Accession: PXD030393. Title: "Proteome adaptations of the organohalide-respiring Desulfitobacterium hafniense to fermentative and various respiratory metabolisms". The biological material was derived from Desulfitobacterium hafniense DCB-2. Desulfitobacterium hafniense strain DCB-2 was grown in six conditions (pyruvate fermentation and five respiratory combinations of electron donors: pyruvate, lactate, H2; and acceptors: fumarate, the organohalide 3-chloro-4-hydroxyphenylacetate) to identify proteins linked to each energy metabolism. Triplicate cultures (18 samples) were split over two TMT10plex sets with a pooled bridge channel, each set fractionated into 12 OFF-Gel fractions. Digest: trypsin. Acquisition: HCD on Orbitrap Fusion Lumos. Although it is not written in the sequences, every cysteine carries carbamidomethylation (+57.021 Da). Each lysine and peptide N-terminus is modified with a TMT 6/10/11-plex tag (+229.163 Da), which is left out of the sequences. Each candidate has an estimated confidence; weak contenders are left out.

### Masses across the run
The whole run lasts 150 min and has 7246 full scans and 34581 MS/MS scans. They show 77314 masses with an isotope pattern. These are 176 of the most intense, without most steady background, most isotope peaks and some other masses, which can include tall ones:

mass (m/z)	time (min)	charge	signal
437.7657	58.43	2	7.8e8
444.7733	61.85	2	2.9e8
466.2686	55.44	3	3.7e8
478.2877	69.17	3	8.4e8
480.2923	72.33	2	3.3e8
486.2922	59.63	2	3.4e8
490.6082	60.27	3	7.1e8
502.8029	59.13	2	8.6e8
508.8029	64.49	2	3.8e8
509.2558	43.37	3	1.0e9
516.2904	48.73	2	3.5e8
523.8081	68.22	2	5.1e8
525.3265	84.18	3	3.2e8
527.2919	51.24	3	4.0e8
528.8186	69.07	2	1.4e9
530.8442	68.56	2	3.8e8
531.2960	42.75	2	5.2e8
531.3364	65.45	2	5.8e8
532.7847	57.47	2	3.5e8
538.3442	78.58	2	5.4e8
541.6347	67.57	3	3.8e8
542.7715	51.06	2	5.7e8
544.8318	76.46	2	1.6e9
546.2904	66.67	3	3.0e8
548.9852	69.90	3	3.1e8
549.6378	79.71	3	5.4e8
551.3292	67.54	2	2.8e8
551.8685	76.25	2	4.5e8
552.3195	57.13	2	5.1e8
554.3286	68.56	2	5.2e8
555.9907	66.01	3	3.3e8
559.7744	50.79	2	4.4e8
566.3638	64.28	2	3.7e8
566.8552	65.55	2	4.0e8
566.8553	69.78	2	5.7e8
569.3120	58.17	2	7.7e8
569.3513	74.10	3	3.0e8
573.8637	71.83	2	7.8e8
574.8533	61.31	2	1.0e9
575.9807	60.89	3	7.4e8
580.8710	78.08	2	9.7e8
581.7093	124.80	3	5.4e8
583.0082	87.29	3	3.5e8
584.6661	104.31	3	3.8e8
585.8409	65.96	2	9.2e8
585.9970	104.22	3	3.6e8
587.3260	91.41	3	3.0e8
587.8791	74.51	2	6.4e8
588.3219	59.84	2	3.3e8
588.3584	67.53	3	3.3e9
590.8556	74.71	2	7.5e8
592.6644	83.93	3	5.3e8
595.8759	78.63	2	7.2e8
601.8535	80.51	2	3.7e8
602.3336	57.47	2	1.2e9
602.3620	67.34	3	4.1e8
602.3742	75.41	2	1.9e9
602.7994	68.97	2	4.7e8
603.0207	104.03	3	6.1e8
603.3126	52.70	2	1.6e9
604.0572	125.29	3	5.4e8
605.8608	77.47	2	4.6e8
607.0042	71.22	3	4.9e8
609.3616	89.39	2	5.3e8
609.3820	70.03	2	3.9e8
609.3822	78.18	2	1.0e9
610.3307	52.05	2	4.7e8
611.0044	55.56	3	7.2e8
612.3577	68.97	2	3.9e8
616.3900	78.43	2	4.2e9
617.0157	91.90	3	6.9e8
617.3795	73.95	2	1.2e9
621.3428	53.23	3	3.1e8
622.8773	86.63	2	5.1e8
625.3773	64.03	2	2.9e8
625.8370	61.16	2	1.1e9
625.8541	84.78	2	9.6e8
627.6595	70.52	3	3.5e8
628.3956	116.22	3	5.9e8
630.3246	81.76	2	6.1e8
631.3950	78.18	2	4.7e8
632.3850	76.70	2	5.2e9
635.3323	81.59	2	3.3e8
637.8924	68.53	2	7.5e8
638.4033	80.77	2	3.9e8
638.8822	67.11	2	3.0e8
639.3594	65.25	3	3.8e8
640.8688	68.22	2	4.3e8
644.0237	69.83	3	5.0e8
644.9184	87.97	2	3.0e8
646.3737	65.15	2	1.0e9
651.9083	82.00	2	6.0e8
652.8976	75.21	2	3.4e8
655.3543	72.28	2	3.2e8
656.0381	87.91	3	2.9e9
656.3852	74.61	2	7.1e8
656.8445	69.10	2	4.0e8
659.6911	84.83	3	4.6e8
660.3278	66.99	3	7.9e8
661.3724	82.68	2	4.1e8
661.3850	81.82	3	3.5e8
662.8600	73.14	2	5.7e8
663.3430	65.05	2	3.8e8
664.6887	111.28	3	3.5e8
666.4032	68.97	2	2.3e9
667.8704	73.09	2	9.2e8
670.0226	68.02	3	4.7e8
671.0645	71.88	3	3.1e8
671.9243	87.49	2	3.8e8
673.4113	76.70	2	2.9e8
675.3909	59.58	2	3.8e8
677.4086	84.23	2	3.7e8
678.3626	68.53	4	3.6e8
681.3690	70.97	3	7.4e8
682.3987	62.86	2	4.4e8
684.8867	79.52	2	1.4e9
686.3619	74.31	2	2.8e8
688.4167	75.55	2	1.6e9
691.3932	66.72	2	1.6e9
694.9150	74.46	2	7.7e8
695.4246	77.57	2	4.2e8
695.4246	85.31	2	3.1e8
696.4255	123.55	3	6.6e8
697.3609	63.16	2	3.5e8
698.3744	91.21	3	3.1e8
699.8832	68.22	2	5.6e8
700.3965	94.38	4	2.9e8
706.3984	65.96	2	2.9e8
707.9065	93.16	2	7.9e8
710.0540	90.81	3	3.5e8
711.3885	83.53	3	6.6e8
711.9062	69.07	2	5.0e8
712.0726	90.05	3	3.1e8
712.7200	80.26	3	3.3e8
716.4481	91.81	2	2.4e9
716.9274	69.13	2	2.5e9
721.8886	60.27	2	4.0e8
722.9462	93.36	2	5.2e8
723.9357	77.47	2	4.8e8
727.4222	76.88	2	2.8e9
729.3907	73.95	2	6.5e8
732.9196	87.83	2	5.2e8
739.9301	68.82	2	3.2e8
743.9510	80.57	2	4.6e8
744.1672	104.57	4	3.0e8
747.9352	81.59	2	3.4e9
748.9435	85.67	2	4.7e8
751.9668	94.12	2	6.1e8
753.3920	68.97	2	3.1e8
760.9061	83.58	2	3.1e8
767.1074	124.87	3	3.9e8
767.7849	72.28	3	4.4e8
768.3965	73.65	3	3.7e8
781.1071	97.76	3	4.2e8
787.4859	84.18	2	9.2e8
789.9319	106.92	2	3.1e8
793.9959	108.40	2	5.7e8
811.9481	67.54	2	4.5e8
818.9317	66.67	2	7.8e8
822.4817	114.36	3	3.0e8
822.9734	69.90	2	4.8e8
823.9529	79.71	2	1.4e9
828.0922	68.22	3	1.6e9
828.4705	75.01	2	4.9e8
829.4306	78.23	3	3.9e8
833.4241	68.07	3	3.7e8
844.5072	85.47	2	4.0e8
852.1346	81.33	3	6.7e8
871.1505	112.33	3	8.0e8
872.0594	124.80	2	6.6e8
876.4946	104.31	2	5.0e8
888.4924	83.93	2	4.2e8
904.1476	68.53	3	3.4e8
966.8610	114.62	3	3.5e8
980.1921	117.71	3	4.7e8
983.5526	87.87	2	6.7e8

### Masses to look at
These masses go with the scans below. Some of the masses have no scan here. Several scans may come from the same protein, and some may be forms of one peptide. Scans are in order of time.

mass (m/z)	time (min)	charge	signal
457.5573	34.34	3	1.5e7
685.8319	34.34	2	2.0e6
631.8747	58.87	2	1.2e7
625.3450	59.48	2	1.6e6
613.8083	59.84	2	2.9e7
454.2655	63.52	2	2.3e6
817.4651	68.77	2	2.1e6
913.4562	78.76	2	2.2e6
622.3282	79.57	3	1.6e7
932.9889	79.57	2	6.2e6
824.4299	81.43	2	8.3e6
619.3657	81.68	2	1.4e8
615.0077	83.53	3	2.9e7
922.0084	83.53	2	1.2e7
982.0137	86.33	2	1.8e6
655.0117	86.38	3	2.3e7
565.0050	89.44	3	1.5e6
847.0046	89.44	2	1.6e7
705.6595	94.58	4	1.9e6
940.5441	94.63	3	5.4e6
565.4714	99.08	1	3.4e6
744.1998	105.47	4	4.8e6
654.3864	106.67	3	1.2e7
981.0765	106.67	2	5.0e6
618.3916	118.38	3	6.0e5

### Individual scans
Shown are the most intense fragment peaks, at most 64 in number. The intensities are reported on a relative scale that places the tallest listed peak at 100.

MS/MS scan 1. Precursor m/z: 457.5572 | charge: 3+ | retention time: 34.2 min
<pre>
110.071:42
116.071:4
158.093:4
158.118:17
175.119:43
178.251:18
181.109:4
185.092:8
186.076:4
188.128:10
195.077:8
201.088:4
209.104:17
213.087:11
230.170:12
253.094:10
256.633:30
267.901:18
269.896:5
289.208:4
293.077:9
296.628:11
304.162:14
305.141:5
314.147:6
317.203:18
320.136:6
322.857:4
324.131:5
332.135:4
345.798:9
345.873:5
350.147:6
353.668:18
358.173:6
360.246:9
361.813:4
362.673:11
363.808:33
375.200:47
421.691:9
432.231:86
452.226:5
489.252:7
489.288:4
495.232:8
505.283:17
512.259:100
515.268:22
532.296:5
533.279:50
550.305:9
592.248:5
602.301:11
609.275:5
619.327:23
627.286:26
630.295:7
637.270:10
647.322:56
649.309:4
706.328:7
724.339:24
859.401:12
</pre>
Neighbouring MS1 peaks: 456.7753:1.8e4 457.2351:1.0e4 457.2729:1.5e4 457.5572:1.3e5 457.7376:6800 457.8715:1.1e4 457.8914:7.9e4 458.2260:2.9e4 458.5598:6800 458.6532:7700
Call: SDTNPDHAER
Confidence: 99%
Source protein: Cobyrinic acid ac-diamide synthase (Dhaf_1984, B8FRA9)
Assigned peaks: 110.071 -> Imm-H; 158.093 -> y1-17; 175.119 -> y1; 181.109 -> int. HA-28; 185.092 -> int. PD-28; 201.088 -> int. AE; 209.104 -> int. HA; 213.087 -> int. PD; 230.170 -> whole tag; 253.094 -> int. DH; 256.633 -> y4^2+; 289.208 -> a1; 304.162 -> y2; 305.141 -> y5-18^2+; 314.147 -> y5^2+; 317.203 -> b1; 324.131 -> int. DHA; 350.147 -> int. PDH; 353.668 -> y6-18^2+; 358.173 -> y3-17; 362.673 -> y6^2+; 375.200 -> y3; 432.231 -> b2; 495.232 -> y4-17; 505.283 -> a3; 512.259 -> y4; 515.268 -> b3-18; 533.279 -> b3; 609.275 -> y5-18; 619.327 -> a4; 627.286 -> y5; 630.295 -> b4-17; 647.322 -> b4; 706.328 -> y6-18; 724.339 -> y6; 859.401 -> b6

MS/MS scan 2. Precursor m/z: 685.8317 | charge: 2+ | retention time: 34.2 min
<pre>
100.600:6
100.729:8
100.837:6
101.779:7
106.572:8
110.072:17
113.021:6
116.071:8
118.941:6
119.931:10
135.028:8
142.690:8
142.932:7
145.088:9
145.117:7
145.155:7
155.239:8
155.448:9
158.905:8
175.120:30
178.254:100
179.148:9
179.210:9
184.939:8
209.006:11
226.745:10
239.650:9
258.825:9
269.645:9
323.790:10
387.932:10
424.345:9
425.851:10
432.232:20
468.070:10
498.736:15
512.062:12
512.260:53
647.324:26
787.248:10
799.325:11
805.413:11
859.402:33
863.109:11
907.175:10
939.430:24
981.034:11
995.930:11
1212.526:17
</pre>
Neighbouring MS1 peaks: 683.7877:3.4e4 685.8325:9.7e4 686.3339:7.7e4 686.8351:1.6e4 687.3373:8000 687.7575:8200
The same neutral mass as scan 1, in a different charge state and at about the same time. Shared peaks include that scan's b2, b4, b6, y1 and y4.
Call: SDTNPDHAER
Confidence: 95%
Source protein: Cobyrinic acid ac-diamide synthase (Dhaf_1984, B8FRA9)
Assigned peaks: 110.072 -> Imm-H; 175.120 -> y1; 432.232 -> b2; 498.736 -> b7^2+; 512.260 -> y4; 647.324 -> b4; 859.402 -> b6; 939.430 -> y8

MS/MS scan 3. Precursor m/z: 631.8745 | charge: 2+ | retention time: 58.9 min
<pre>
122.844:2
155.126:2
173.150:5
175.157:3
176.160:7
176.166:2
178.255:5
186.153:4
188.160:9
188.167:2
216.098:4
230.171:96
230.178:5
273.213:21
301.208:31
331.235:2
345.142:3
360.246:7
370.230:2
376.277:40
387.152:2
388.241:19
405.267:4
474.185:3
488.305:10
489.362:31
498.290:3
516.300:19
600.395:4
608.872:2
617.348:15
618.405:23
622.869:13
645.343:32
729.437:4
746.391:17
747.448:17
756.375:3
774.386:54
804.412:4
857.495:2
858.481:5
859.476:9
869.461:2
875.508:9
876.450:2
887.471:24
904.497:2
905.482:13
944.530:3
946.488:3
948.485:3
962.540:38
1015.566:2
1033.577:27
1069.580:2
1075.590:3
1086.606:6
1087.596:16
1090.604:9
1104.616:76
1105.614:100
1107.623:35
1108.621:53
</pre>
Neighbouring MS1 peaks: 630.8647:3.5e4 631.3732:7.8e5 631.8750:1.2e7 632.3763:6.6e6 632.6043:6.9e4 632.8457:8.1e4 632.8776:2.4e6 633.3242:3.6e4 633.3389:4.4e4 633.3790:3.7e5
Call: ASQEELK
Confidence: 99%
Source protein: Ribonuclease J (rnj, B8FQY7)
Assigned peaks: 216.098 -> int. SQ; 230.171 -> whole tag; 273.213 -> a1; 301.208 -> b1; 345.142 -> int. SQE; 360.246 -> a2; 370.230 -> b2-18; 376.277 -> y1; 387.152 -> int. QEE; 388.241 -> b2; 474.185 -> int. SQEE; 488.305 -> a3; 489.362 -> y2; 498.290 -> b3-18; 516.300 -> b3; 600.395 -> y3-18; 617.348 -> a4; 618.405 -> y3; 622.869 -> precursor-18^2+; 645.343 -> b4; 729.437 -> y4-18; 746.391 -> a5; 747.448 -> y4; 756.375 -> b5-18; 774.386 -> b5; 857.495 -> y5-18; 858.481 -> y5-17; 859.476 -> a6; 869.461 -> b6-18; 875.508 -> y5; 887.471 -> b6; 944.530 -> y6-18; 962.540 -> y6

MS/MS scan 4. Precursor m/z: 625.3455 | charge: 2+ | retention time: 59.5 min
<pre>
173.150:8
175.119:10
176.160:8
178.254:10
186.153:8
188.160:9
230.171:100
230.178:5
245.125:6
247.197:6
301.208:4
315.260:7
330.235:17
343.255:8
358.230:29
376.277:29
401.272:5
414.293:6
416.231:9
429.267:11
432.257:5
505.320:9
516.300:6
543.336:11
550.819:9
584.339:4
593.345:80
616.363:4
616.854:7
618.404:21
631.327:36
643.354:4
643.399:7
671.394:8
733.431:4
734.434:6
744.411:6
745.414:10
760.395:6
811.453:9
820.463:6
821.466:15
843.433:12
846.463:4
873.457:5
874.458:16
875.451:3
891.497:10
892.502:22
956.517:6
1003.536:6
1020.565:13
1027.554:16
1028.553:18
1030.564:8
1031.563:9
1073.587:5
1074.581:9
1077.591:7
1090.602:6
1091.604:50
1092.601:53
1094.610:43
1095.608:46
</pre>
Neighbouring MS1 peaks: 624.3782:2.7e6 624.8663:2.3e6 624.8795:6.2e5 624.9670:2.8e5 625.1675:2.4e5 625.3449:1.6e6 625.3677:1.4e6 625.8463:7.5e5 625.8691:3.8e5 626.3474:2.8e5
Call: LAEQM[Oxidation]GISR
Confidence: 85%
Source protein: Ribonuclease J (rnj, B8FQY7)
Assigned peaks: 175.119 -> y1; 230.171 -> whole tag; 245.125 -> y2-17; 315.260 -> a1; 343.255 -> b1; 414.293 -> b2; 432.257 -> y4; 543.336 -> b3; 593.345 -> precursor-64^2+; 643.354 -> y6-64; 643.399 -> a4; 671.394 -> b4; 811.453 -> b6-64; 843.433 -> y8-64; 875.451 -> b6

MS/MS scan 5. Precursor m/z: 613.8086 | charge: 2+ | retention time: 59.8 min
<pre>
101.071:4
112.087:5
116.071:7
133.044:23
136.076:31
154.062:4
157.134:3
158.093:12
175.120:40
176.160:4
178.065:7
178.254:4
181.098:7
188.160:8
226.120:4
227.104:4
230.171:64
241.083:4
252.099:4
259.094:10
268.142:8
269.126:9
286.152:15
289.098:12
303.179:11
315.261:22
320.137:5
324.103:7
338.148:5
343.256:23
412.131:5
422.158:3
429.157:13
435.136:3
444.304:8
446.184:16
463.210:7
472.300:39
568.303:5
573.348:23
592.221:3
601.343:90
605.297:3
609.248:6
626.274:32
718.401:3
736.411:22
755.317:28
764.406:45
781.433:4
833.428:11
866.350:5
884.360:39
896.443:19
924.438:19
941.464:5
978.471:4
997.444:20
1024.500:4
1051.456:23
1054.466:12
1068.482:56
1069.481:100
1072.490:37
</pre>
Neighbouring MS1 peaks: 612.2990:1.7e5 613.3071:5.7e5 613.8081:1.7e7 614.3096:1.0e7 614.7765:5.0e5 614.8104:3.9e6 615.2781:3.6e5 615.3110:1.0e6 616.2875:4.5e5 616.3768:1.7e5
Call: IEEYCQR
Confidence: 99%
Source protein: Cobyrinic acid ac-diamide synthase (Dhaf_1984, B8FRA9)
Assigned peaks: 101.071 -> Imm-Q; 112.087 -> Imm-R-17; 133.044 -> Imm-C(cam); 136.076 -> Imm-Y; 158.093 -> y1-17; 175.120 -> y1; 230.171 -> whole tag; 241.083 -> int. EE-18; 259.094 -> int. EE; 286.152 -> y2-17; 289.098 -> int. CQ; 303.179 -> y2; 315.261 -> a1; 324.103 -> int. YC; 343.256 -> b1; 422.158 -> int. EEY; 444.304 -> a2; 446.184 -> y3-17; 463.210 -> y3; 472.300 -> b2; 573.348 -> a3; 601.343 -> b3; 605.297 -> precursor-17^2+; 609.248 -> y4-17; 626.274 -> y4; 736.411 -> a4; 755.317 -> y5; 764.406 -> b4; 866.350 -> y6-18; 884.360 -> y6; 896.443 -> a5; 924.438 -> b5

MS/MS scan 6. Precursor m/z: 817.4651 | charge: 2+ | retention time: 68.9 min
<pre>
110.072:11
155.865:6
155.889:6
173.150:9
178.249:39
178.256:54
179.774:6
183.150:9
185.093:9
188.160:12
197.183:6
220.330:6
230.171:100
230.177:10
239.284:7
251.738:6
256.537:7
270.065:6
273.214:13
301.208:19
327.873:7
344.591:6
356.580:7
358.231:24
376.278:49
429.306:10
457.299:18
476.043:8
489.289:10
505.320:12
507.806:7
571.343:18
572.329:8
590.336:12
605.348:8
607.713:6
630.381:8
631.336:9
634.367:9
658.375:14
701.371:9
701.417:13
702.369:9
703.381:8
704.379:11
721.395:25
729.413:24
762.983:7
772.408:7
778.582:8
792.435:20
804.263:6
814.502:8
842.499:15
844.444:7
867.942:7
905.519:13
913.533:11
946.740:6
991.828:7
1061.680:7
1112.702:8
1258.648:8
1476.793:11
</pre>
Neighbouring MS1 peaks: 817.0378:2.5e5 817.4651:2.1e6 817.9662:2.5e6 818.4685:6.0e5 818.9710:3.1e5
Call: AGVNSALASEEK
Confidence: 99%
Source protein: non-specific serine/threonine protein kinase (Dhaf_3844, B8FS72)
Assigned peaks: 230.171 -> whole tag; 273.214 -> a1; 301.208 -> b1; 358.231 -> b2; 376.278 -> y1; 429.306 -> a3; 457.299 -> b3; 505.320 -> y2; 571.343 -> b4; 630.381 -> a5; 634.367 -> y3; 658.375 -> b5; 701.417 -> a6; 703.381 -> y4-18; 721.395 -> y4; 729.413 -> b6; 792.435 -> y5; 814.502 -> a7; 842.499 -> b7; 905.519 -> y6; 913.533 -> b8; 1258.648 -> b11

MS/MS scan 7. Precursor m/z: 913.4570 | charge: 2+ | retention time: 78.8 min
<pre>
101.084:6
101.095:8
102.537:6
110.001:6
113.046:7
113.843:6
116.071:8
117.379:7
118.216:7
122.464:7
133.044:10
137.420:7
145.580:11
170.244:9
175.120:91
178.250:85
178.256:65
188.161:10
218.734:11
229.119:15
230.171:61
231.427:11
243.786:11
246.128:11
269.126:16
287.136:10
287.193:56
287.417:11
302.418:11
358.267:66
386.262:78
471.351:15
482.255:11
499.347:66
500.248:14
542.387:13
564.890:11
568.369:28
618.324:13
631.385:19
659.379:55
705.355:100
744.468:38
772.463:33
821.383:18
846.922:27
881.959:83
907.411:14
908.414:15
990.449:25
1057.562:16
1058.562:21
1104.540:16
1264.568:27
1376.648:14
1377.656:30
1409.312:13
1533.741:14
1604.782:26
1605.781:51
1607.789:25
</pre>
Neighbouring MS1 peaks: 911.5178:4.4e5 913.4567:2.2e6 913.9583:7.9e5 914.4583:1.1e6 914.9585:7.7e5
Call: GVLCLM[Oxidation]SDSTNVER
Confidence: 99%
Source protein: Ribonuclease J (rnj, B8FQY7)
Assigned peaks: 133.044 -> Imm-C(cam); 175.120 -> y1; 230.171 -> whole tag; 287.136 -> y2-17; 287.193 -> b1; 358.267 -> a2; 386.262 -> b2; 471.351 -> a3; 499.347 -> b3; 500.248 -> y4-17; 618.324 -> y5; 631.385 -> a4; 659.379 -> b4; 705.355 -> y6; 744.468 -> a5; 772.463 -> b5; 907.411 -> y8; 908.414 -> y8 iso1; 990.449 -> y9-64; 1057.562 -> b8-64; 1058.562 -> b8-64 iso1; 1376.648 -> y12-64

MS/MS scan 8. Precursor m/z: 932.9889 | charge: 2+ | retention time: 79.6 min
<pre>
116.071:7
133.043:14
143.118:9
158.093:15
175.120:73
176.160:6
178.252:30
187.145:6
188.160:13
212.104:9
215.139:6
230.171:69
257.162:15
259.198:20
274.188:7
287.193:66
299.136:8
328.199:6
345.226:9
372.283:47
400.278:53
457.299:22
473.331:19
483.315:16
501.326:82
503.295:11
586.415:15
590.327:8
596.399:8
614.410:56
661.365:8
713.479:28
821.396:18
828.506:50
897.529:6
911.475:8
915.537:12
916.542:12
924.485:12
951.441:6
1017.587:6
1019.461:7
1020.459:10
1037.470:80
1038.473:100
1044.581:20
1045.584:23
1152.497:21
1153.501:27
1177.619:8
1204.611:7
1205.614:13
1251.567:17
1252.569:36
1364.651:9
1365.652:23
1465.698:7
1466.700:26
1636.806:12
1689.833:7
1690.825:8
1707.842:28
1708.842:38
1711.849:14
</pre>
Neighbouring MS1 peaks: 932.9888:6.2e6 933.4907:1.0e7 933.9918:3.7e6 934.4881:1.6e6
Call: GLTIVDSECASGTAVR
Confidence: 99%
Source protein: Cobyrinic acid ac-diamide synthase (Dhaf_1984, B8FRA9)
Assigned peaks: 133.043 -> Imm-C(cam); 158.093 -> y1-17; 175.120 -> y1; 187.145 -> int. LT-28; 215.139 -> int. LT; 230.171 -> whole tag; 257.162 -> y2-17; 259.198 -> a1; 274.188 -> y2; 287.193 -> b1; 328.199 -> y3-17; 345.226 -> y3; 372.283 -> a2; 400.278 -> b2; 473.331 -> a3; 483.315 -> b3-18; 501.326 -> b3; 503.295 -> y5; 586.415 -> a4; 590.327 -> y6; 596.399 -> b4-18; 614.410 -> b4; 661.365 -> y7; 713.479 -> b5; 821.396 -> y8; 828.506 -> b6; 897.529 -> b7-18; 915.537 -> b7; 916.542 -> b7 iso1; 1019.461 -> y10-18; 1037.470 -> y10; 1038.473 -> y10 iso1; 1044.581 -> b8; 1045.584 -> b8 iso1; 1152.497 -> y11; 1153.501 -> y11 iso1; 1204.611 -> b9; 1251.567 -> y12; 1364.651 -> y13; 1465.698 -> y14

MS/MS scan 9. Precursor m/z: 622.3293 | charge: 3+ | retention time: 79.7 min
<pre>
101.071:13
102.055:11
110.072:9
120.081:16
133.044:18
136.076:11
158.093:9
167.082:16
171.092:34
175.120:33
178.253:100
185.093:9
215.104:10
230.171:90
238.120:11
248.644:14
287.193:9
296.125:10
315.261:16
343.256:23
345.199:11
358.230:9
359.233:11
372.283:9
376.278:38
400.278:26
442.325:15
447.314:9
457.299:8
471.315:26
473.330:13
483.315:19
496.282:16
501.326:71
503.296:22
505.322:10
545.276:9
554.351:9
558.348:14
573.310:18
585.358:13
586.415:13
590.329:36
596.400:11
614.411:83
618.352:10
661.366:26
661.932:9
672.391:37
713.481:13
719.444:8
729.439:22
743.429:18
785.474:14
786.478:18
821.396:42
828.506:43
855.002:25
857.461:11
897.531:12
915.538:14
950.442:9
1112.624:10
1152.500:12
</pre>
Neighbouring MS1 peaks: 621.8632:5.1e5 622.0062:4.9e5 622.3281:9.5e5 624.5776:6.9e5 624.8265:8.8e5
The same neutral mass as scan 8, in a different charge state and at about the same time. Recurring here: that scan's b6, b7, y1, y5, y6, y7, y8 and y11.
Call: GLTIVDSECASGTAVR
Confidence: 99%
Source protein: Cobyrinic acid ac-diamide synthase (Dhaf_1984, B8FRA9)
Assigned peaks: 102.055 -> Imm-E; 133.044 -> Imm-C(cam); 158.093 -> y1-17; 175.120 -> y1; 230.171 -> whole tag; 287.193 -> b1; 372.283 -> a2; 400.278 -> b2; 473.330 -> a3; 483.315 -> b3-18; 501.326 -> b3; 503.296 -> y5; 586.415 -> a4; 590.329 -> y6; 596.400 -> b4-18; 614.411 -> b4; 661.366 -> y7; 713.481 -> b5; 821.396 -> y8; 828.506 -> b6; 897.531 -> b7-18; 915.538 -> b7; 950.442 -> y9; 1152.500 -> y11

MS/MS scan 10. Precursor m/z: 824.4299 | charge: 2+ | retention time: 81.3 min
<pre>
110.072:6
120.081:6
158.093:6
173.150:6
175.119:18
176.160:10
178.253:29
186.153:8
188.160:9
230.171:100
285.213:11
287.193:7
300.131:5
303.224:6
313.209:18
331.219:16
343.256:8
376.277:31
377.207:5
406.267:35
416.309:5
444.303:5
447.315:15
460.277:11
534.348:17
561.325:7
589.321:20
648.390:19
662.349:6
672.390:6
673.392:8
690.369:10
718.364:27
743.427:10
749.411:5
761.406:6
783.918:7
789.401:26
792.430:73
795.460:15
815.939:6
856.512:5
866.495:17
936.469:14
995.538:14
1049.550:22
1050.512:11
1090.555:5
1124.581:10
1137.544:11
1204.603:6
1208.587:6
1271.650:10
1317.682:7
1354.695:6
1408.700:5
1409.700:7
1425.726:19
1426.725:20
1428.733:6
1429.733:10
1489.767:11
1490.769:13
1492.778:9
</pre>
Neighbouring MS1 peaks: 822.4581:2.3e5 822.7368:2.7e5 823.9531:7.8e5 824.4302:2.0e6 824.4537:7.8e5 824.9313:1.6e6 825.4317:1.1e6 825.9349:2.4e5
Call: M[Oxidation]FEEAFNSAK
Confidence: 99%
Source protein: Ribonuclease J (rnj, B8FQY7)
Assigned peaks: 120.081 -> Imm-F; 230.171 -> whole tag; 376.277 -> y1; 377.207 -> b1; 447.315 -> y2; 460.277 -> b2-64; 534.348 -> y3; 589.321 -> b3-64; 648.390 -> y4; 718.364 -> b4-64; 789.401 -> b5-64; 792.430 -> precursor-64^2+; 795.460 -> y5; 866.495 -> y6; 936.469 -> b6-64; 995.538 -> y7; 1050.512 -> b7-64; 1124.581 -> y8; 1137.544 -> b8-64; 1208.587 -> b9-64; 1271.650 -> y9

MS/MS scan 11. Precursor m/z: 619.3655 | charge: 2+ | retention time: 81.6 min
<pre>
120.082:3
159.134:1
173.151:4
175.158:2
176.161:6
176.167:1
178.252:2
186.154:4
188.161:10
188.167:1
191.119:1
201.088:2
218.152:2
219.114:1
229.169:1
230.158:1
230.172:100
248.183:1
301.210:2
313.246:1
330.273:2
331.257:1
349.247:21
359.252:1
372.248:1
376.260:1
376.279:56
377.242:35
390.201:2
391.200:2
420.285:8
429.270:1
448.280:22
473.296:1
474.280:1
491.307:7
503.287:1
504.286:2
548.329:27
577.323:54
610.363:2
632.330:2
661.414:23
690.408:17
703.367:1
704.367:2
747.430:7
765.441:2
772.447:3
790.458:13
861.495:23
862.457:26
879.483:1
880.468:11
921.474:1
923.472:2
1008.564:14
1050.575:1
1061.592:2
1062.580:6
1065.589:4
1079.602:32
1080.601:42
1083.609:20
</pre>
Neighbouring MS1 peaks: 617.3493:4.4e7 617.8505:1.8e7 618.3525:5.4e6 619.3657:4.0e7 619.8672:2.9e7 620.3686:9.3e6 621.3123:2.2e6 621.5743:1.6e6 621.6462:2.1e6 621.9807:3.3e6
Call: FAELGDK
Confidence: 99%
Source protein: Ribonuclease J (rnj, B8FQY7)
Assigned peaks: 120.082 -> Imm-F; 201.088 -> int. AE; 230.172 -> whole tag; 349.247 -> a1; 359.252 -> y1-17; 376.279 -> y1; 377.242 -> b1; 420.285 -> a2; 448.280 -> b2; 473.296 -> y2-18; 474.280 -> y2-17; 491.307 -> y2; 548.329 -> y3; 577.323 -> b3; 610.363 -> precursor-18^2+; 661.414 -> y4; 690.408 -> b4; 747.430 -> b5; 772.447 -> y5-18; 790.458 -> y5; 861.495 -> y6; 862.457 -> b6

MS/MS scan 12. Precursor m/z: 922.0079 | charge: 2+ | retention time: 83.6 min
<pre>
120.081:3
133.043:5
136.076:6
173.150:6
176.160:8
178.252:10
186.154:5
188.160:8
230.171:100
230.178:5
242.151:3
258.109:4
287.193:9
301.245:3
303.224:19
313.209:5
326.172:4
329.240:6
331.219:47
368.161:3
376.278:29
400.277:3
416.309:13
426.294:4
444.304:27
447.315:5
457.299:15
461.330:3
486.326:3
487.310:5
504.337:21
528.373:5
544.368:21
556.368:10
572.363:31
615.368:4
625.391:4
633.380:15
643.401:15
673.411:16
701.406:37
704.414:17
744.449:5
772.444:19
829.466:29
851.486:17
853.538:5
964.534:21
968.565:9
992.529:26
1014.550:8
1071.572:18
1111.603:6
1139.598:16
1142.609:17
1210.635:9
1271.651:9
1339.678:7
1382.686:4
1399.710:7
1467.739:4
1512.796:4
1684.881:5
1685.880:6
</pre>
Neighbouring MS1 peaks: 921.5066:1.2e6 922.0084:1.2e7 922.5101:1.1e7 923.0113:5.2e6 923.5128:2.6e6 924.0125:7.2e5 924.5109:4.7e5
Call: TIQEAGYFAEQK
Confidence: 99%
Source protein: non-specific serine/threonine protein kinase (Dhaf_3844, B8FS72)
Assigned peaks: 120.081 -> Imm-F; 136.076 -> Imm-Y; 230.171 -> whole tag; 242.151 -> int. IQ; 258.109 -> int. QE; 303.224 -> a1; 331.219 -> b1; 368.161 -> int. GYF; 376.278 -> y1; 416.309 -> a2; 426.294 -> b2-18; 444.304 -> b2; 486.326 -> y2-18; 487.310 -> y2-17; 504.337 -> y2; 544.368 -> a3; 572.363 -> b3; 615.368 -> y3-18; 633.380 -> y3; 673.411 -> a4; 701.406 -> b4; 704.414 -> y4; 744.449 -> a5; 772.444 -> b5; 829.466 -> b6; 851.486 -> y5; 964.534 -> a7; 992.529 -> b7; 1014.550 -> y6; 1071.572 -> y7; 1111.603 -> a8; 1139.598 -> b8; 1142.609 -> y8; 1210.635 -> b9; 1271.651 -> y9; 1339.678 -> b10; 1382.686 -> y10-17; 1399.710 -> y10; 1467.739 -> b11; 1512.796 -> y11

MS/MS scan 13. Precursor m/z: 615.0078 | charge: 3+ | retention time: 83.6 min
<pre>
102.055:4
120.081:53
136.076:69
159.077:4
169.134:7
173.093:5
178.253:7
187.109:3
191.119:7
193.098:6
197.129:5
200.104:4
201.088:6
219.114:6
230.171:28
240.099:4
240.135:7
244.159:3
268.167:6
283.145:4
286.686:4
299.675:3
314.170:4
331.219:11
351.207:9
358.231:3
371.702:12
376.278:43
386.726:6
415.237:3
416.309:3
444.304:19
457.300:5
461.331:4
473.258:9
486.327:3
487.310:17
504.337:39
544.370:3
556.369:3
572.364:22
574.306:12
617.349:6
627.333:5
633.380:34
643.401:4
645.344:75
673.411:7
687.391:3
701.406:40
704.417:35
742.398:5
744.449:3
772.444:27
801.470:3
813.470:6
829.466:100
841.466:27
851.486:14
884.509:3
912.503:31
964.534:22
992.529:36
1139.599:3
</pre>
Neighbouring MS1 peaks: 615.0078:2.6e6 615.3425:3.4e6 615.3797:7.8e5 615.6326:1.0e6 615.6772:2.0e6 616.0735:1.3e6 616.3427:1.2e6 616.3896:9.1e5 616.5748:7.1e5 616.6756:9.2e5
Same neutral mass as scan 12, in a different charge state and at about the same time. Recurring here: that scan's b6, b7, b8, y1, y2, y3, y4 and y5.
Call: TIQEAGYFAEQK
Confidence: 99%
Source protein: non-specific serine/threonine protein kinase (Dhaf_3844, B8FS72)
Assigned peaks: 102.055 -> Imm-E; 120.081 -> Imm-F; 136.076 -> Imm-Y; 173.093 -> int. EA-28; 191.119 -> int. FA-28; 201.088 -> int. EA; 219.114 -> int. FA; 230.171 -> whole tag; 244.159 -> y2-17^2+; 331.219 -> b1; 376.278 -> y1; 416.309 -> a2; 444.304 -> b2; 486.327 -> y2-18; 487.310 -> y2-17; 504.337 -> y2; 544.370 -> a3; 572.364 -> b3; 633.380 -> y3; 673.411 -> a4; 687.391 -> y4-17; 701.406 -> b4; 704.417 -> y4; 744.449 -> a5; 772.444 -> b5; 801.470 -> a6; 829.466 -> b6; 851.486 -> y5; 964.534 -> a7; 992.529 -> b7; 1139.599 -> b8

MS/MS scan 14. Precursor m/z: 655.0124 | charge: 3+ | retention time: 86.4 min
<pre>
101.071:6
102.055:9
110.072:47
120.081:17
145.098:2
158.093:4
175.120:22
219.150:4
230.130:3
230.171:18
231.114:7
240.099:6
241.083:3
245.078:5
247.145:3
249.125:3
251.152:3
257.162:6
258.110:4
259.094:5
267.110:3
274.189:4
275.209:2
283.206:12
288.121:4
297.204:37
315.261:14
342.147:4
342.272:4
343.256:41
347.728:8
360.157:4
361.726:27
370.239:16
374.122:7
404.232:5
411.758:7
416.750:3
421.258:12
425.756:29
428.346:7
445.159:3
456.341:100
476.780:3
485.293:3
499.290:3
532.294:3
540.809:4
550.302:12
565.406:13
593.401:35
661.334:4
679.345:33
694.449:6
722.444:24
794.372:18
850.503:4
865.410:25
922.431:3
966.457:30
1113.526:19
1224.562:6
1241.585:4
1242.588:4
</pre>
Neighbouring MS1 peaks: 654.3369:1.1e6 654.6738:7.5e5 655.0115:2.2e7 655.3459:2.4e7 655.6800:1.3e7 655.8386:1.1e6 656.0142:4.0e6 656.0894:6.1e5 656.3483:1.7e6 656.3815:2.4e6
Call: ILHEQFTADEEFVR
Confidence: 99%
Source protein: non-specific serine/threonine protein kinase (Dhaf_3844, B8FS72)
Assigned peaks: 101.071 -> Imm-Q; 102.055 -> Imm-E; 110.072 -> Imm-H; 120.081 -> Imm-F; 158.093 -> y1-17; 175.120 -> y1; 219.150 -> int. FV-28; 230.171 -> whole tag; 231.114 -> int. FT-18; 240.099 -> int. EQ-18; 241.083 -> int. EE-18; 245.078 -> int. DE; 247.145 -> int. FV; 249.125 -> int. FT; 251.152 -> int. LH; 257.162 -> y2-17; 258.110 -> int. EQ; 259.094 -> int. EE; 267.110 -> int. HE; 274.189 -> y2; 288.121 -> int. TAD; 297.204 -> b3^2+; 315.261 -> a1; 343.256 -> b1; 361.726 -> b4^2+; 374.122 -> int. DEE; 404.232 -> y3-17; 416.750 -> b5-18^2+; 421.258 -> y3; 425.756 -> b5^2+; 428.346 -> a2; 445.159 -> int. ADEE; 456.341 -> b2; 499.290 -> b6^2+; 532.294 -> y4-18; 540.809 -> b7-18^2+; 550.302 -> y4; 565.406 -> a3; 593.401 -> b3; 661.334 -> y5-18; 679.345 -> y5; 694.449 -> a4; 722.444 -> b4; 794.372 -> y6; 850.503 -> b5; 865.410 -> y7; 966.457 -> y8; 1113.526 -> y9; 1224.562 -> y10-17; 1241.585 -> y10; 1242.588 -> y10 iso1

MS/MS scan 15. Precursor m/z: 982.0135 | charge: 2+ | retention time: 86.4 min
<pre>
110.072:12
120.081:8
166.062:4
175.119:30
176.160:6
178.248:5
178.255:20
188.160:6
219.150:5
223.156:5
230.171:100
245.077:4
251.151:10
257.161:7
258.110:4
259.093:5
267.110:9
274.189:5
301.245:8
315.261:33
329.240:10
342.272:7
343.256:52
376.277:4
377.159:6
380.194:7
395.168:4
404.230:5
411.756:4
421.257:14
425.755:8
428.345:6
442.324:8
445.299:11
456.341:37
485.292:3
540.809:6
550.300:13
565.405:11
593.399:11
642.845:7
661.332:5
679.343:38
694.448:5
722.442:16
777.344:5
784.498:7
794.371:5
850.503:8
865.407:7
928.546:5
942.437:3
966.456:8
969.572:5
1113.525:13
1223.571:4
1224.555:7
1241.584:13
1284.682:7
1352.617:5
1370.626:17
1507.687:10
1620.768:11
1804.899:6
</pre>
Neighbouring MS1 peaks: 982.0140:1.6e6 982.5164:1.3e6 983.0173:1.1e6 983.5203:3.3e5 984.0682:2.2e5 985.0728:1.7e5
Same neutral mass as scan 14, at another charge and at about the same time. Recurring here: that scan's y3, y4, y5, y6, y7, y8, y9 and y10.
Call: ILHEQFTADEEFVR
Confidence: 99%
Source protein: non-specific serine/threonine protein kinase (Dhaf_3844, B8FS72)
Assigned peaks: 110.072 -> Imm-H; 120.081 -> Imm-F; 175.119 -> y1; 223.156 -> int. LH-28; 230.171 -> whole tag; 245.077 -> int. DE; 251.151 -> int. LH; 257.161 -> y2-17; 258.110 -> int. EQ; 259.093 -> int. EE; 267.110 -> int. HE; 274.189 -> y2; 315.261 -> a1; 343.256 -> b1; 377.159 -> int. HEQ-18; 380.194 -> int. LHE; 395.168 -> int. HEQ; 404.230 -> y3-17; 421.257 -> y3; 428.345 -> a2; 456.341 -> b2; 540.809 -> b7-18^2+; 550.300 -> y4; 565.405 -> a3; 593.399 -> b3; 642.845 -> b9^2+; 661.332 -> y5-18; 679.343 -> y5; 694.448 -> a4; 722.442 -> b4; 777.344 -> y6-17; 794.371 -> y6; 850.503 -> b5; 865.407 -> y7; 966.456 -> y8; 1113.525 -> y9; 1223.571 -> y10-18; 1224.555 -> y10-17; 1241.584 -> y10; 1284.682 -> b9; 1352.617 -> y11-18; 1370.626 -> y11; 1507.687 -> y12; 1620.768 -> y13

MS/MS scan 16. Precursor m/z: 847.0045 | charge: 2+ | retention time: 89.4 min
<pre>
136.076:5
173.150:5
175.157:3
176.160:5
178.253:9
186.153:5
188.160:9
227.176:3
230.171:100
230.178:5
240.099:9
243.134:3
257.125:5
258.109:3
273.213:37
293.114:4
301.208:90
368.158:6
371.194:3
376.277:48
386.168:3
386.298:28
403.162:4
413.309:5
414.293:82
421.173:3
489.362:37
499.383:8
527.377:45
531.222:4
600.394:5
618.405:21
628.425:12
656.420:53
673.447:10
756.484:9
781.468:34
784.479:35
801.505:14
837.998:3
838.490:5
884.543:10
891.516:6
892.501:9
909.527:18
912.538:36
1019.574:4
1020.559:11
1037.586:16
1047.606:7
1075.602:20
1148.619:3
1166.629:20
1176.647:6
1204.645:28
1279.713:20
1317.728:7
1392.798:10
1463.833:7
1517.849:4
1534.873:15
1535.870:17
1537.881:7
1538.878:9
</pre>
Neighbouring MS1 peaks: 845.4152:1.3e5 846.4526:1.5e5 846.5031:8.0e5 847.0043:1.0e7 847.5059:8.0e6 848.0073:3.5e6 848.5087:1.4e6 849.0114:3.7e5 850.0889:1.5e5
Call: AILEQQYELK
Confidence: 99%
Source protein: non-specific serine/threonine protein kinase (Dhaf_3844, B8FS72)
Assigned peaks: 136.076 -> Imm-Y; 227.176 -> int. IL; 230.171 -> whole tag; 240.099 -> int. EQ-18; 243.134 -> int. LE; 257.125 -> int. QQ; 258.109 -> int. EQ; 273.213 -> a1; 293.114 -> int. YE; 301.208 -> b1; 368.158 -> int. EQQ-18; 371.194 -> int. LEQ; 376.277 -> y1; 386.168 -> int. EQQ; 386.298 -> a2; 403.162 -> int. QYE-18; 414.293 -> b2; 421.173 -> int. QYE; 489.362 -> y2; 499.383 -> a3; 527.377 -> b3; 600.394 -> y3-18; 618.405 -> y3; 628.425 -> a4; 656.420 -> b4; 756.484 -> a5; 781.468 -> y4; 784.479 -> b5; 837.998 -> precursor-18^2+; 838.490 -> precursor-17^2+; 884.543 -> a6; 891.516 -> y5-18; 892.501 -> y5-17; 909.527 -> y5; 912.538 -> b6; 1019.574 -> y6-18; 1020.559 -> y6-17; 1037.586 -> y6; 1047.606 -> a7; 1075.602 -> b7; 1148.619 -> y7-18; 1166.629 -> y7; 1176.647 -> a8; 1204.645 -> b8; 1279.713 -> y8; 1317.728 -> b9; 1392.798 -> y9

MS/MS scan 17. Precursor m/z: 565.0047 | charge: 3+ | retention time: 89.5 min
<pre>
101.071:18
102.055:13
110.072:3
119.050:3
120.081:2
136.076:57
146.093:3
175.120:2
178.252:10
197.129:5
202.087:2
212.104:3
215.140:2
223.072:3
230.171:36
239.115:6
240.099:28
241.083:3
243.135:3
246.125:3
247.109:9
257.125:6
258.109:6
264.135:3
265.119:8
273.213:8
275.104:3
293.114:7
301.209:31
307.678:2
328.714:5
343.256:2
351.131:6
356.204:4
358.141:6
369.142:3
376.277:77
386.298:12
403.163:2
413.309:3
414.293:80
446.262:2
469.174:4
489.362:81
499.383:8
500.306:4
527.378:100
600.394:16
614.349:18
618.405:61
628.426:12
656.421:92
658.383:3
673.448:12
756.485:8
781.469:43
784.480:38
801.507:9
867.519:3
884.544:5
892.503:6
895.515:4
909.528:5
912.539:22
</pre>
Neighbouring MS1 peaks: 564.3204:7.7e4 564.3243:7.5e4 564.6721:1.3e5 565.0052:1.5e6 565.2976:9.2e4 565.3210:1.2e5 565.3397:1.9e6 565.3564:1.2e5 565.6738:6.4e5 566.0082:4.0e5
The same neutral mass as scan 16, in a different charge state and at about the same time. Shared peaks include scan 16's b4, b5, b6, y1, y2, y3, y4 and y5.
Call: AILEQQYELK
Confidence: 99%
Source protein: non-specific serine/threonine protein kinase (Dhaf_3844, B8FS72)
Assigned peaks: 101.071 -> Imm-Q; 102.055 -> Imm-E; 136.076 -> Imm-Y; 215.140 -> int. LE-28; 230.171 -> whole tag; 240.099 -> int. EQ-18; 243.135 -> int. LE; 257.125 -> int. QQ; 258.109 -> int. EQ; 265.119 -> int. YE-28; 273.213 -> a1; 275.104 -> int. YE-18; 293.114 -> int. YE; 301.209 -> b1; 376.277 -> y1; 386.298 -> a2; 414.293 -> b2; 446.262 -> y5-18^2+; 489.362 -> y2; 499.383 -> a3; 527.378 -> b3; 600.394 -> y3-18; 618.405 -> y3; 628.426 -> a4; 656.421 -> b4; 756.485 -> a5; 781.469 -> y4; 784.480 -> b5; 884.544 -> a6; 892.503 -> y5-17; 895.515 -> b6-17; 909.528 -> y5; 912.539 -> b6

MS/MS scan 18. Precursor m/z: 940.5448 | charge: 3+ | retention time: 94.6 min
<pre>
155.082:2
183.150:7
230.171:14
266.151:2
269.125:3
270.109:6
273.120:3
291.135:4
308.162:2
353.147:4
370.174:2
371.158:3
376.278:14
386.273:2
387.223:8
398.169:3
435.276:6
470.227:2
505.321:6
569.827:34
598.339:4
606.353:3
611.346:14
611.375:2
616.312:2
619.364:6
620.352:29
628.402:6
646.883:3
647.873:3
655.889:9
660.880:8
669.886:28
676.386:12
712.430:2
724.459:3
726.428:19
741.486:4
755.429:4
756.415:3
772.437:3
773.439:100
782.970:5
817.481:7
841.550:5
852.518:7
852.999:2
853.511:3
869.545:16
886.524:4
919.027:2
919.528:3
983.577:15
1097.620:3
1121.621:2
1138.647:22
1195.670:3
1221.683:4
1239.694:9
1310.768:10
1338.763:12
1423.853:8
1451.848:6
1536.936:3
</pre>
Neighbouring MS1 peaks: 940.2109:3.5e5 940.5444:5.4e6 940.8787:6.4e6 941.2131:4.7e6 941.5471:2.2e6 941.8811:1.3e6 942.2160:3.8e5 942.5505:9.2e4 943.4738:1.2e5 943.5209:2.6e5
Call: RIEIQPGDTVIISANPIPGNEK
Confidence: 99%
Source protein: Ribonuclease J (rnj, B8FQY7)
Assigned peaks: 155.082 -> int. PG; 230.171 -> whole tag; 269.125 -> int. PGN; 270.109 -> int. PGD; 273.120 -> int. SAN; 370.174 -> int. SANP; 371.158 -> int. PGDT; 376.278 -> y1; 386.273 -> b1; 387.223 -> y5^2+; 398.169 -> int. QPGD; 435.276 -> b5^2+; 470.227 -> int. PGDTV; 505.321 -> y2; 569.827 -> b8^2+; 611.346 -> b9-18^2+; 611.375 -> b3-17; 619.364 -> y3; 620.352 -> b9^2+; 628.402 -> b3; 660.880 -> b10-18^2+; 669.886 -> b10^2+; 676.386 -> y4; 724.459 -> b4-17; 726.428 -> b11^2+; 741.486 -> b4; 755.429 -> y5-18; 756.415 -> y5-17; 773.439 -> y5; 782.970 -> b12^2+; 817.481 -> b13-18^2+; 841.550 -> a5; 852.518 -> b5-17; 852.999 -> b14-18^2+; 869.545 -> b5; 886.524 -> y6; 919.027 -> b15^2+; 919.528 -> b15^2+ iso1; 983.577 -> y7; 1097.620 -> y8; 1121.621 -> b8-17; 1138.647 -> b8; 1221.683 -> b9-18; 1239.694 -> b9; 1310.768 -> a10; 1338.763 -> b10; 1423.853 -> a11; 1451.848 -> b11

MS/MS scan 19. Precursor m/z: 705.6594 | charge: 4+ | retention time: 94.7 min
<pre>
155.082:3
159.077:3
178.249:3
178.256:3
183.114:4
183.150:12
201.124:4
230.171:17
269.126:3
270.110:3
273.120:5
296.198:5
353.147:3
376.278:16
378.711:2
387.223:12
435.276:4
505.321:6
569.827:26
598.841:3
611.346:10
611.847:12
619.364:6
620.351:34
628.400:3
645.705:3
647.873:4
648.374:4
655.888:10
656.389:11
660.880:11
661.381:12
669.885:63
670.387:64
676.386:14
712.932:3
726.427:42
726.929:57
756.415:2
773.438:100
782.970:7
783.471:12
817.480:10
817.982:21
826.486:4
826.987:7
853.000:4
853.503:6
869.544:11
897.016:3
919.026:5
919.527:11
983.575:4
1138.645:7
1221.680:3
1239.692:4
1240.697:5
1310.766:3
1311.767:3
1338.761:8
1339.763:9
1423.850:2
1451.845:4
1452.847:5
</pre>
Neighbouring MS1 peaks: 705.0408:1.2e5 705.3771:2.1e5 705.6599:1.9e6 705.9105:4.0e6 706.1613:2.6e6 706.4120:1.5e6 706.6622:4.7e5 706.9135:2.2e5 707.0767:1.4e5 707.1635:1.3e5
Same neutral mass as scan 18, in a different charge state and at about the same time. Shared peaks include scan 18's b15^2+, y1, y2, y3, y4, y5, y5^2+ and y7.
Call: RIEIQPGDTVIISANPIPGNEK
Confidence: 99%
Source protein: Ribonuclease J (rnj, B8FQY7)
Assigned peaks: 155.082 -> int. PG; 159.077 -> int. SA; 183.114 -> int. TV-18; 201.124 -> int. TV; 230.171 -> whole tag; 269.126 -> int. PGN; 270.110 -> int. PGD; 273.120 -> int. SAN; 376.278 -> y1; 378.711 -> y5-17^2+; 387.223 -> y5^2+; 435.276 -> b5^2+; 505.321 -> y2; 569.827 -> b8^2+; 611.346 -> b9-18^2+; 611.847 -> b9-18^2+ iso1; 619.364 -> y3; 620.351 -> b9^2+; 628.400 -> b3; 660.880 -> b10-18^2+; 661.381 -> b10-18^2+ iso1; 669.885 -> b10^2+; 670.387 -> b10^2+ iso1; 676.386 -> y4; 726.427 -> b11^2+; 726.929 -> b11^2+ iso1; 756.415 -> y5-17; 773.438 -> y5; 782.970 -> b12^2+; 783.471 -> b12^2+ iso1; 817.480 -> b13-18^2+; 826.486 -> b13^2+; 826.987 -> b13^2+ iso1; 853.000 -> b14-18^2+; 853.503 -> b14-18^2+ iso1; 869.544 -> b5; 919.026 -> b15^2+; 919.527 -> b15^2+ iso1; 983.575 -> y7; 1138.645 -> b8; 1221.680 -> b9-18; 1239.692 -> b9; 1240.697 -> b9 iso1; 1310.766 -> a10; 1311.767 -> a10 iso1; 1338.761 -> b10; 1339.763 -> b10 iso1; 1423.850 -> a11; 1451.845 -> b11; 1452.847 -> b11 iso1

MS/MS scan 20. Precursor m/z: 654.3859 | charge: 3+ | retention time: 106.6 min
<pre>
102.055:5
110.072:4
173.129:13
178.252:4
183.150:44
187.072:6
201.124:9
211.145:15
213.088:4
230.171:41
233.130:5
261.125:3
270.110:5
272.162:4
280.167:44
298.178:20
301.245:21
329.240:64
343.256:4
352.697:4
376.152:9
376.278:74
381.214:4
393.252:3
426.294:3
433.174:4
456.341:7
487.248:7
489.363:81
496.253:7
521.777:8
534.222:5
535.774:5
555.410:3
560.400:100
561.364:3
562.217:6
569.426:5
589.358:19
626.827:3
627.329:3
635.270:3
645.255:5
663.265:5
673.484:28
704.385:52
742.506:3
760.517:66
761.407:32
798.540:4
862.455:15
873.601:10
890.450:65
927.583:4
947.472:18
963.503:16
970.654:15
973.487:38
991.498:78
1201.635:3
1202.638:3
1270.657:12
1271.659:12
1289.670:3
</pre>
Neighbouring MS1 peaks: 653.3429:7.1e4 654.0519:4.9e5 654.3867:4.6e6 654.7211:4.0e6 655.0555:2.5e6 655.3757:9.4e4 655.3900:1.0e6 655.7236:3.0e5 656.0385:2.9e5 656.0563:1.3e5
Call: VPYDGETPISIALK
Confidence: 99%
Source protein: non-specific serine/threonine protein kinase (Dhaf_3844, B8FS72)
Assigned peaks: 102.055 -> Imm-E; 173.129 -> int. IS-28; 183.150 -> int. PI-28; 187.072 -> int. GE; 201.124 -> int. IS; 211.145 -> int. PI; 230.171 -> whole tag; 233.130 -> int. PY-28; 261.125 -> int. PY; 272.162 -> int. SIA; 280.167 -> int. PIS-18; 298.178 -> int. PIS; 301.245 -> a1; 329.240 -> b1; 376.152 -> int. PYD; 376.278 -> y1; 426.294 -> b2; 433.174 -> int. PYDG; 489.363 -> y2; 560.400 -> y3; 561.364 -> a3; 562.217 -> int. PYDGE; 589.358 -> b3; 663.265 -> int. PYDGET; 673.484 -> y4; 704.385 -> b4; 742.506 -> y5-18; 760.517 -> y5; 761.407 -> b5; 862.455 -> a6; 873.601 -> y6; 890.450 -> b6; 963.503 -> a7; 970.654 -> y7; 973.487 -> b7-18; 991.498 -> b7; 1201.635 -> b9; 1202.638 -> b9 iso1; 1270.657 -> b10-18; 1271.659 -> b10-18 iso1

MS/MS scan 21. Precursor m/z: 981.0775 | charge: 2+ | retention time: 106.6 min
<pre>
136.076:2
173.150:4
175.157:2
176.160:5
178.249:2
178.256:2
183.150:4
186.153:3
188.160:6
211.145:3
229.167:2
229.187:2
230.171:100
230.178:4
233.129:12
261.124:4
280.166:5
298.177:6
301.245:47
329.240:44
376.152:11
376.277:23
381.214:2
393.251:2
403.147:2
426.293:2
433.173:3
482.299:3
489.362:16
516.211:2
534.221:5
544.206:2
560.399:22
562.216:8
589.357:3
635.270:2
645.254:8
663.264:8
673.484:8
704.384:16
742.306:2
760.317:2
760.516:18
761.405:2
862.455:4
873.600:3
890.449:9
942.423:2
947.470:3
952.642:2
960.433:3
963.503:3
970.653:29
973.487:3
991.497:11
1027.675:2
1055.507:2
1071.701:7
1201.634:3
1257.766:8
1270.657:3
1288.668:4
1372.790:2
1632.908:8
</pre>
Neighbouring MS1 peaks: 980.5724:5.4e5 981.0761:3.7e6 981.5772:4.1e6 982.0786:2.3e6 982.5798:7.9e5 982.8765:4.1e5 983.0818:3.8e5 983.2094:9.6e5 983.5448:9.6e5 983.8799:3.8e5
Same neutral mass as scan 20, in a different charge state and at about the same time. Recurring here: that scan's b9, y1, y2, y3, y4, y5, y6 and y7.
Call: VPYDGETPISIALK
Confidence: 99%
Source protein: non-specific serine/threonine protein kinase (Dhaf_3844, B8FS72)
Assigned peaks: 136.076 -> Imm-Y; 183.150 -> int. PI-28; 211.145 -> int. PI; 230.171 -> whole tag; 233.129 -> int. PY-28; 261.124 -> int. PY; 280.166 -> int. PIS-18; 298.177 -> int. PIS; 301.245 -> a1; 329.240 -> b1; 376.152 -> int. PYD; 376.277 -> y1; 403.147 -> int. DGET; 426.293 -> b2; 433.173 -> int. PYDG; 482.299 -> int. PISIA; 489.362 -> y2; 560.399 -> y3; 562.216 -> int. PYDGE; 589.357 -> b3; 663.264 -> int. PYDGET; 673.484 -> y4; 704.384 -> b4; 760.516 -> y5; 761.405 -> b5; 862.455 -> a6; 873.600 -> y6; 890.449 -> b6; 952.642 -> y7-18; 963.503 -> a7; 970.653 -> y7; 973.487 -> b7-18; 991.497 -> b7; 1071.701 -> y8; 1201.634 -> b9; 1257.766 -> y10; 1270.657 -> b10-18; 1288.668 -> b10; 1372.790 -> y11; 1632.908 -> y13

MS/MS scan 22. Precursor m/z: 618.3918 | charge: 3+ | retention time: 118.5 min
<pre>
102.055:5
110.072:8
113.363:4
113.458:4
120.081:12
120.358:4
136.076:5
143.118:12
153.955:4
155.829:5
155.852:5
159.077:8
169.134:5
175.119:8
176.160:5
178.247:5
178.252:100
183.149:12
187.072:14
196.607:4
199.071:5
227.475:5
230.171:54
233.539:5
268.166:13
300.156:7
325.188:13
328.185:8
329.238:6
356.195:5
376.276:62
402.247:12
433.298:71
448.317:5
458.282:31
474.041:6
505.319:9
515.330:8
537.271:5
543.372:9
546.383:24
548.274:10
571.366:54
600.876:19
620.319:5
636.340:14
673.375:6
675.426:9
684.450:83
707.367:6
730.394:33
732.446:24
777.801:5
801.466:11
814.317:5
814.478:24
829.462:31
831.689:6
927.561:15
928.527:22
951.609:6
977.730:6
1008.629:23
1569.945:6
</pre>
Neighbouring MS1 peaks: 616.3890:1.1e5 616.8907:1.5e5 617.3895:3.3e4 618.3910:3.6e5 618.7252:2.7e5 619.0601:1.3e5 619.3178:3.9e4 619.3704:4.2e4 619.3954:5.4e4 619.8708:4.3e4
Call: VQ[Deamidated]IIPLGGLGEIGK
Confidence: 99%
Source protein: Ribonuclease J (rnj, B8FQY7)
Assigned peaks: 102.055 -> Imm-E; 230.171 -> whole tag; 268.166 -> int. PLG; 300.156 -> int. LGE; 325.188 -> int. PLGG; 329.238 -> b1; 376.276 -> y1; 433.298 -> y2; 458.282 -> b2; 543.372 -> a3; 546.383 -> y3; 571.366 -> b3; 675.426 -> y4; 684.450 -> b4; 732.446 -> y5; 951.609 -> b7; 1008.629 -> b8

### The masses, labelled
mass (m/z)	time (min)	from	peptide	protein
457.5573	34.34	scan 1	SDTNPDHAER	Cobyrinic acid ac-diamide synthase (B8FRA9)
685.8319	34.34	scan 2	SDTNPDHAER	Cobyrinic acid ac-diamide synthase (B8FRA9)
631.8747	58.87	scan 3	ASQEELK	rnj
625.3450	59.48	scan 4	LAEQM[Oxidation]GISR	rnj
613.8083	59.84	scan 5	IEEYCQR	Cobyrinic acid ac-diamide synthase (B8FRA9)
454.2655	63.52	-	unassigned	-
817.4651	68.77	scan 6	AGVNSALASEEK	non-specific serine/threonine protein kinase (B8FS72)
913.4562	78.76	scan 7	GVLCLM[Oxidation]SDSTNVER	rnj
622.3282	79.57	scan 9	GLTIVDSECASGTAVR	Cobyrinic acid ac-diamide synthase (B8FRA9)
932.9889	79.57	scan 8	GLTIVDSECASGTAVR	Cobyrinic acid ac-diamide synthase (B8FRA9)
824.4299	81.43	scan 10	M[Oxidation]FEEAFNSAK	rnj
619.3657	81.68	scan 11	FAELGDK	rnj
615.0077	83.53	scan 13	TIQEAGYFAEQK	non-specific serine/threonine protein kinase (B8FS72)
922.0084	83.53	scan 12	TIQEAGYFAEQK	non-specific serine/threonine protein kinase (B8FS72)
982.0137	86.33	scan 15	ILHEQFTADEEFVR	non-specific serine/threonine protein kinase (B8FS72)
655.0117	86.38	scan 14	ILHEQFTADEEFVR	non-specific serine/threonine protein kinase (B8FS72)
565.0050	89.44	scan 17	AILEQQYELK	non-specific serine/threonine protein kinase (B8FS72)
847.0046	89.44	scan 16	AILEQQYELK	non-specific serine/threonine protein kinase (B8FS72)
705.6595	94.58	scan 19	RIEIQPGDTVIISANPIPGNEK	rnj
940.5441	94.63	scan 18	RIEIQPGDTVIISANPIPGNEK	rnj
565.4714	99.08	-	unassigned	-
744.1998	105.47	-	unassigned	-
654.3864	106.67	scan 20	VPYDGETPISIALK	non-specific serine/threonine protein kinase (B8FS72)
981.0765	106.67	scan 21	VPYDGETPISIALK	non-specific serine/threonine protein kinase (B8FS72)
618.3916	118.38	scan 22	VQ[Deamidated]IIPLGGLGEIGK	rnj

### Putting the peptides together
- Scans 1, 2, 5, 8 and 9: 3 peptides of Cobyrinic acid ac-diamide synthase (Dhaf_1984, B8FRA9). These scans cover residues 222-238 and 260-275 of its 287 residues.
- Scans 3, 4, 7, 10, 11, 18, 19 and 22: 7 peptides of Ribonuclease J (rnj, B8FQY7). These scans cover residues 7-20, 179-199, 212-221, 316-337, 367-373 and 400-408 of its 554 residues.
- Scans 6, 12, 13, 14, 15, 16, 17, 20 and 21: 5 peptides of non-specific serine/threonine protein kinase (Dhaf_3844, B8FS72). These scans cover residues 39-52, 206-219, 295-306, 359-370 and 508-517 of its 579 residues.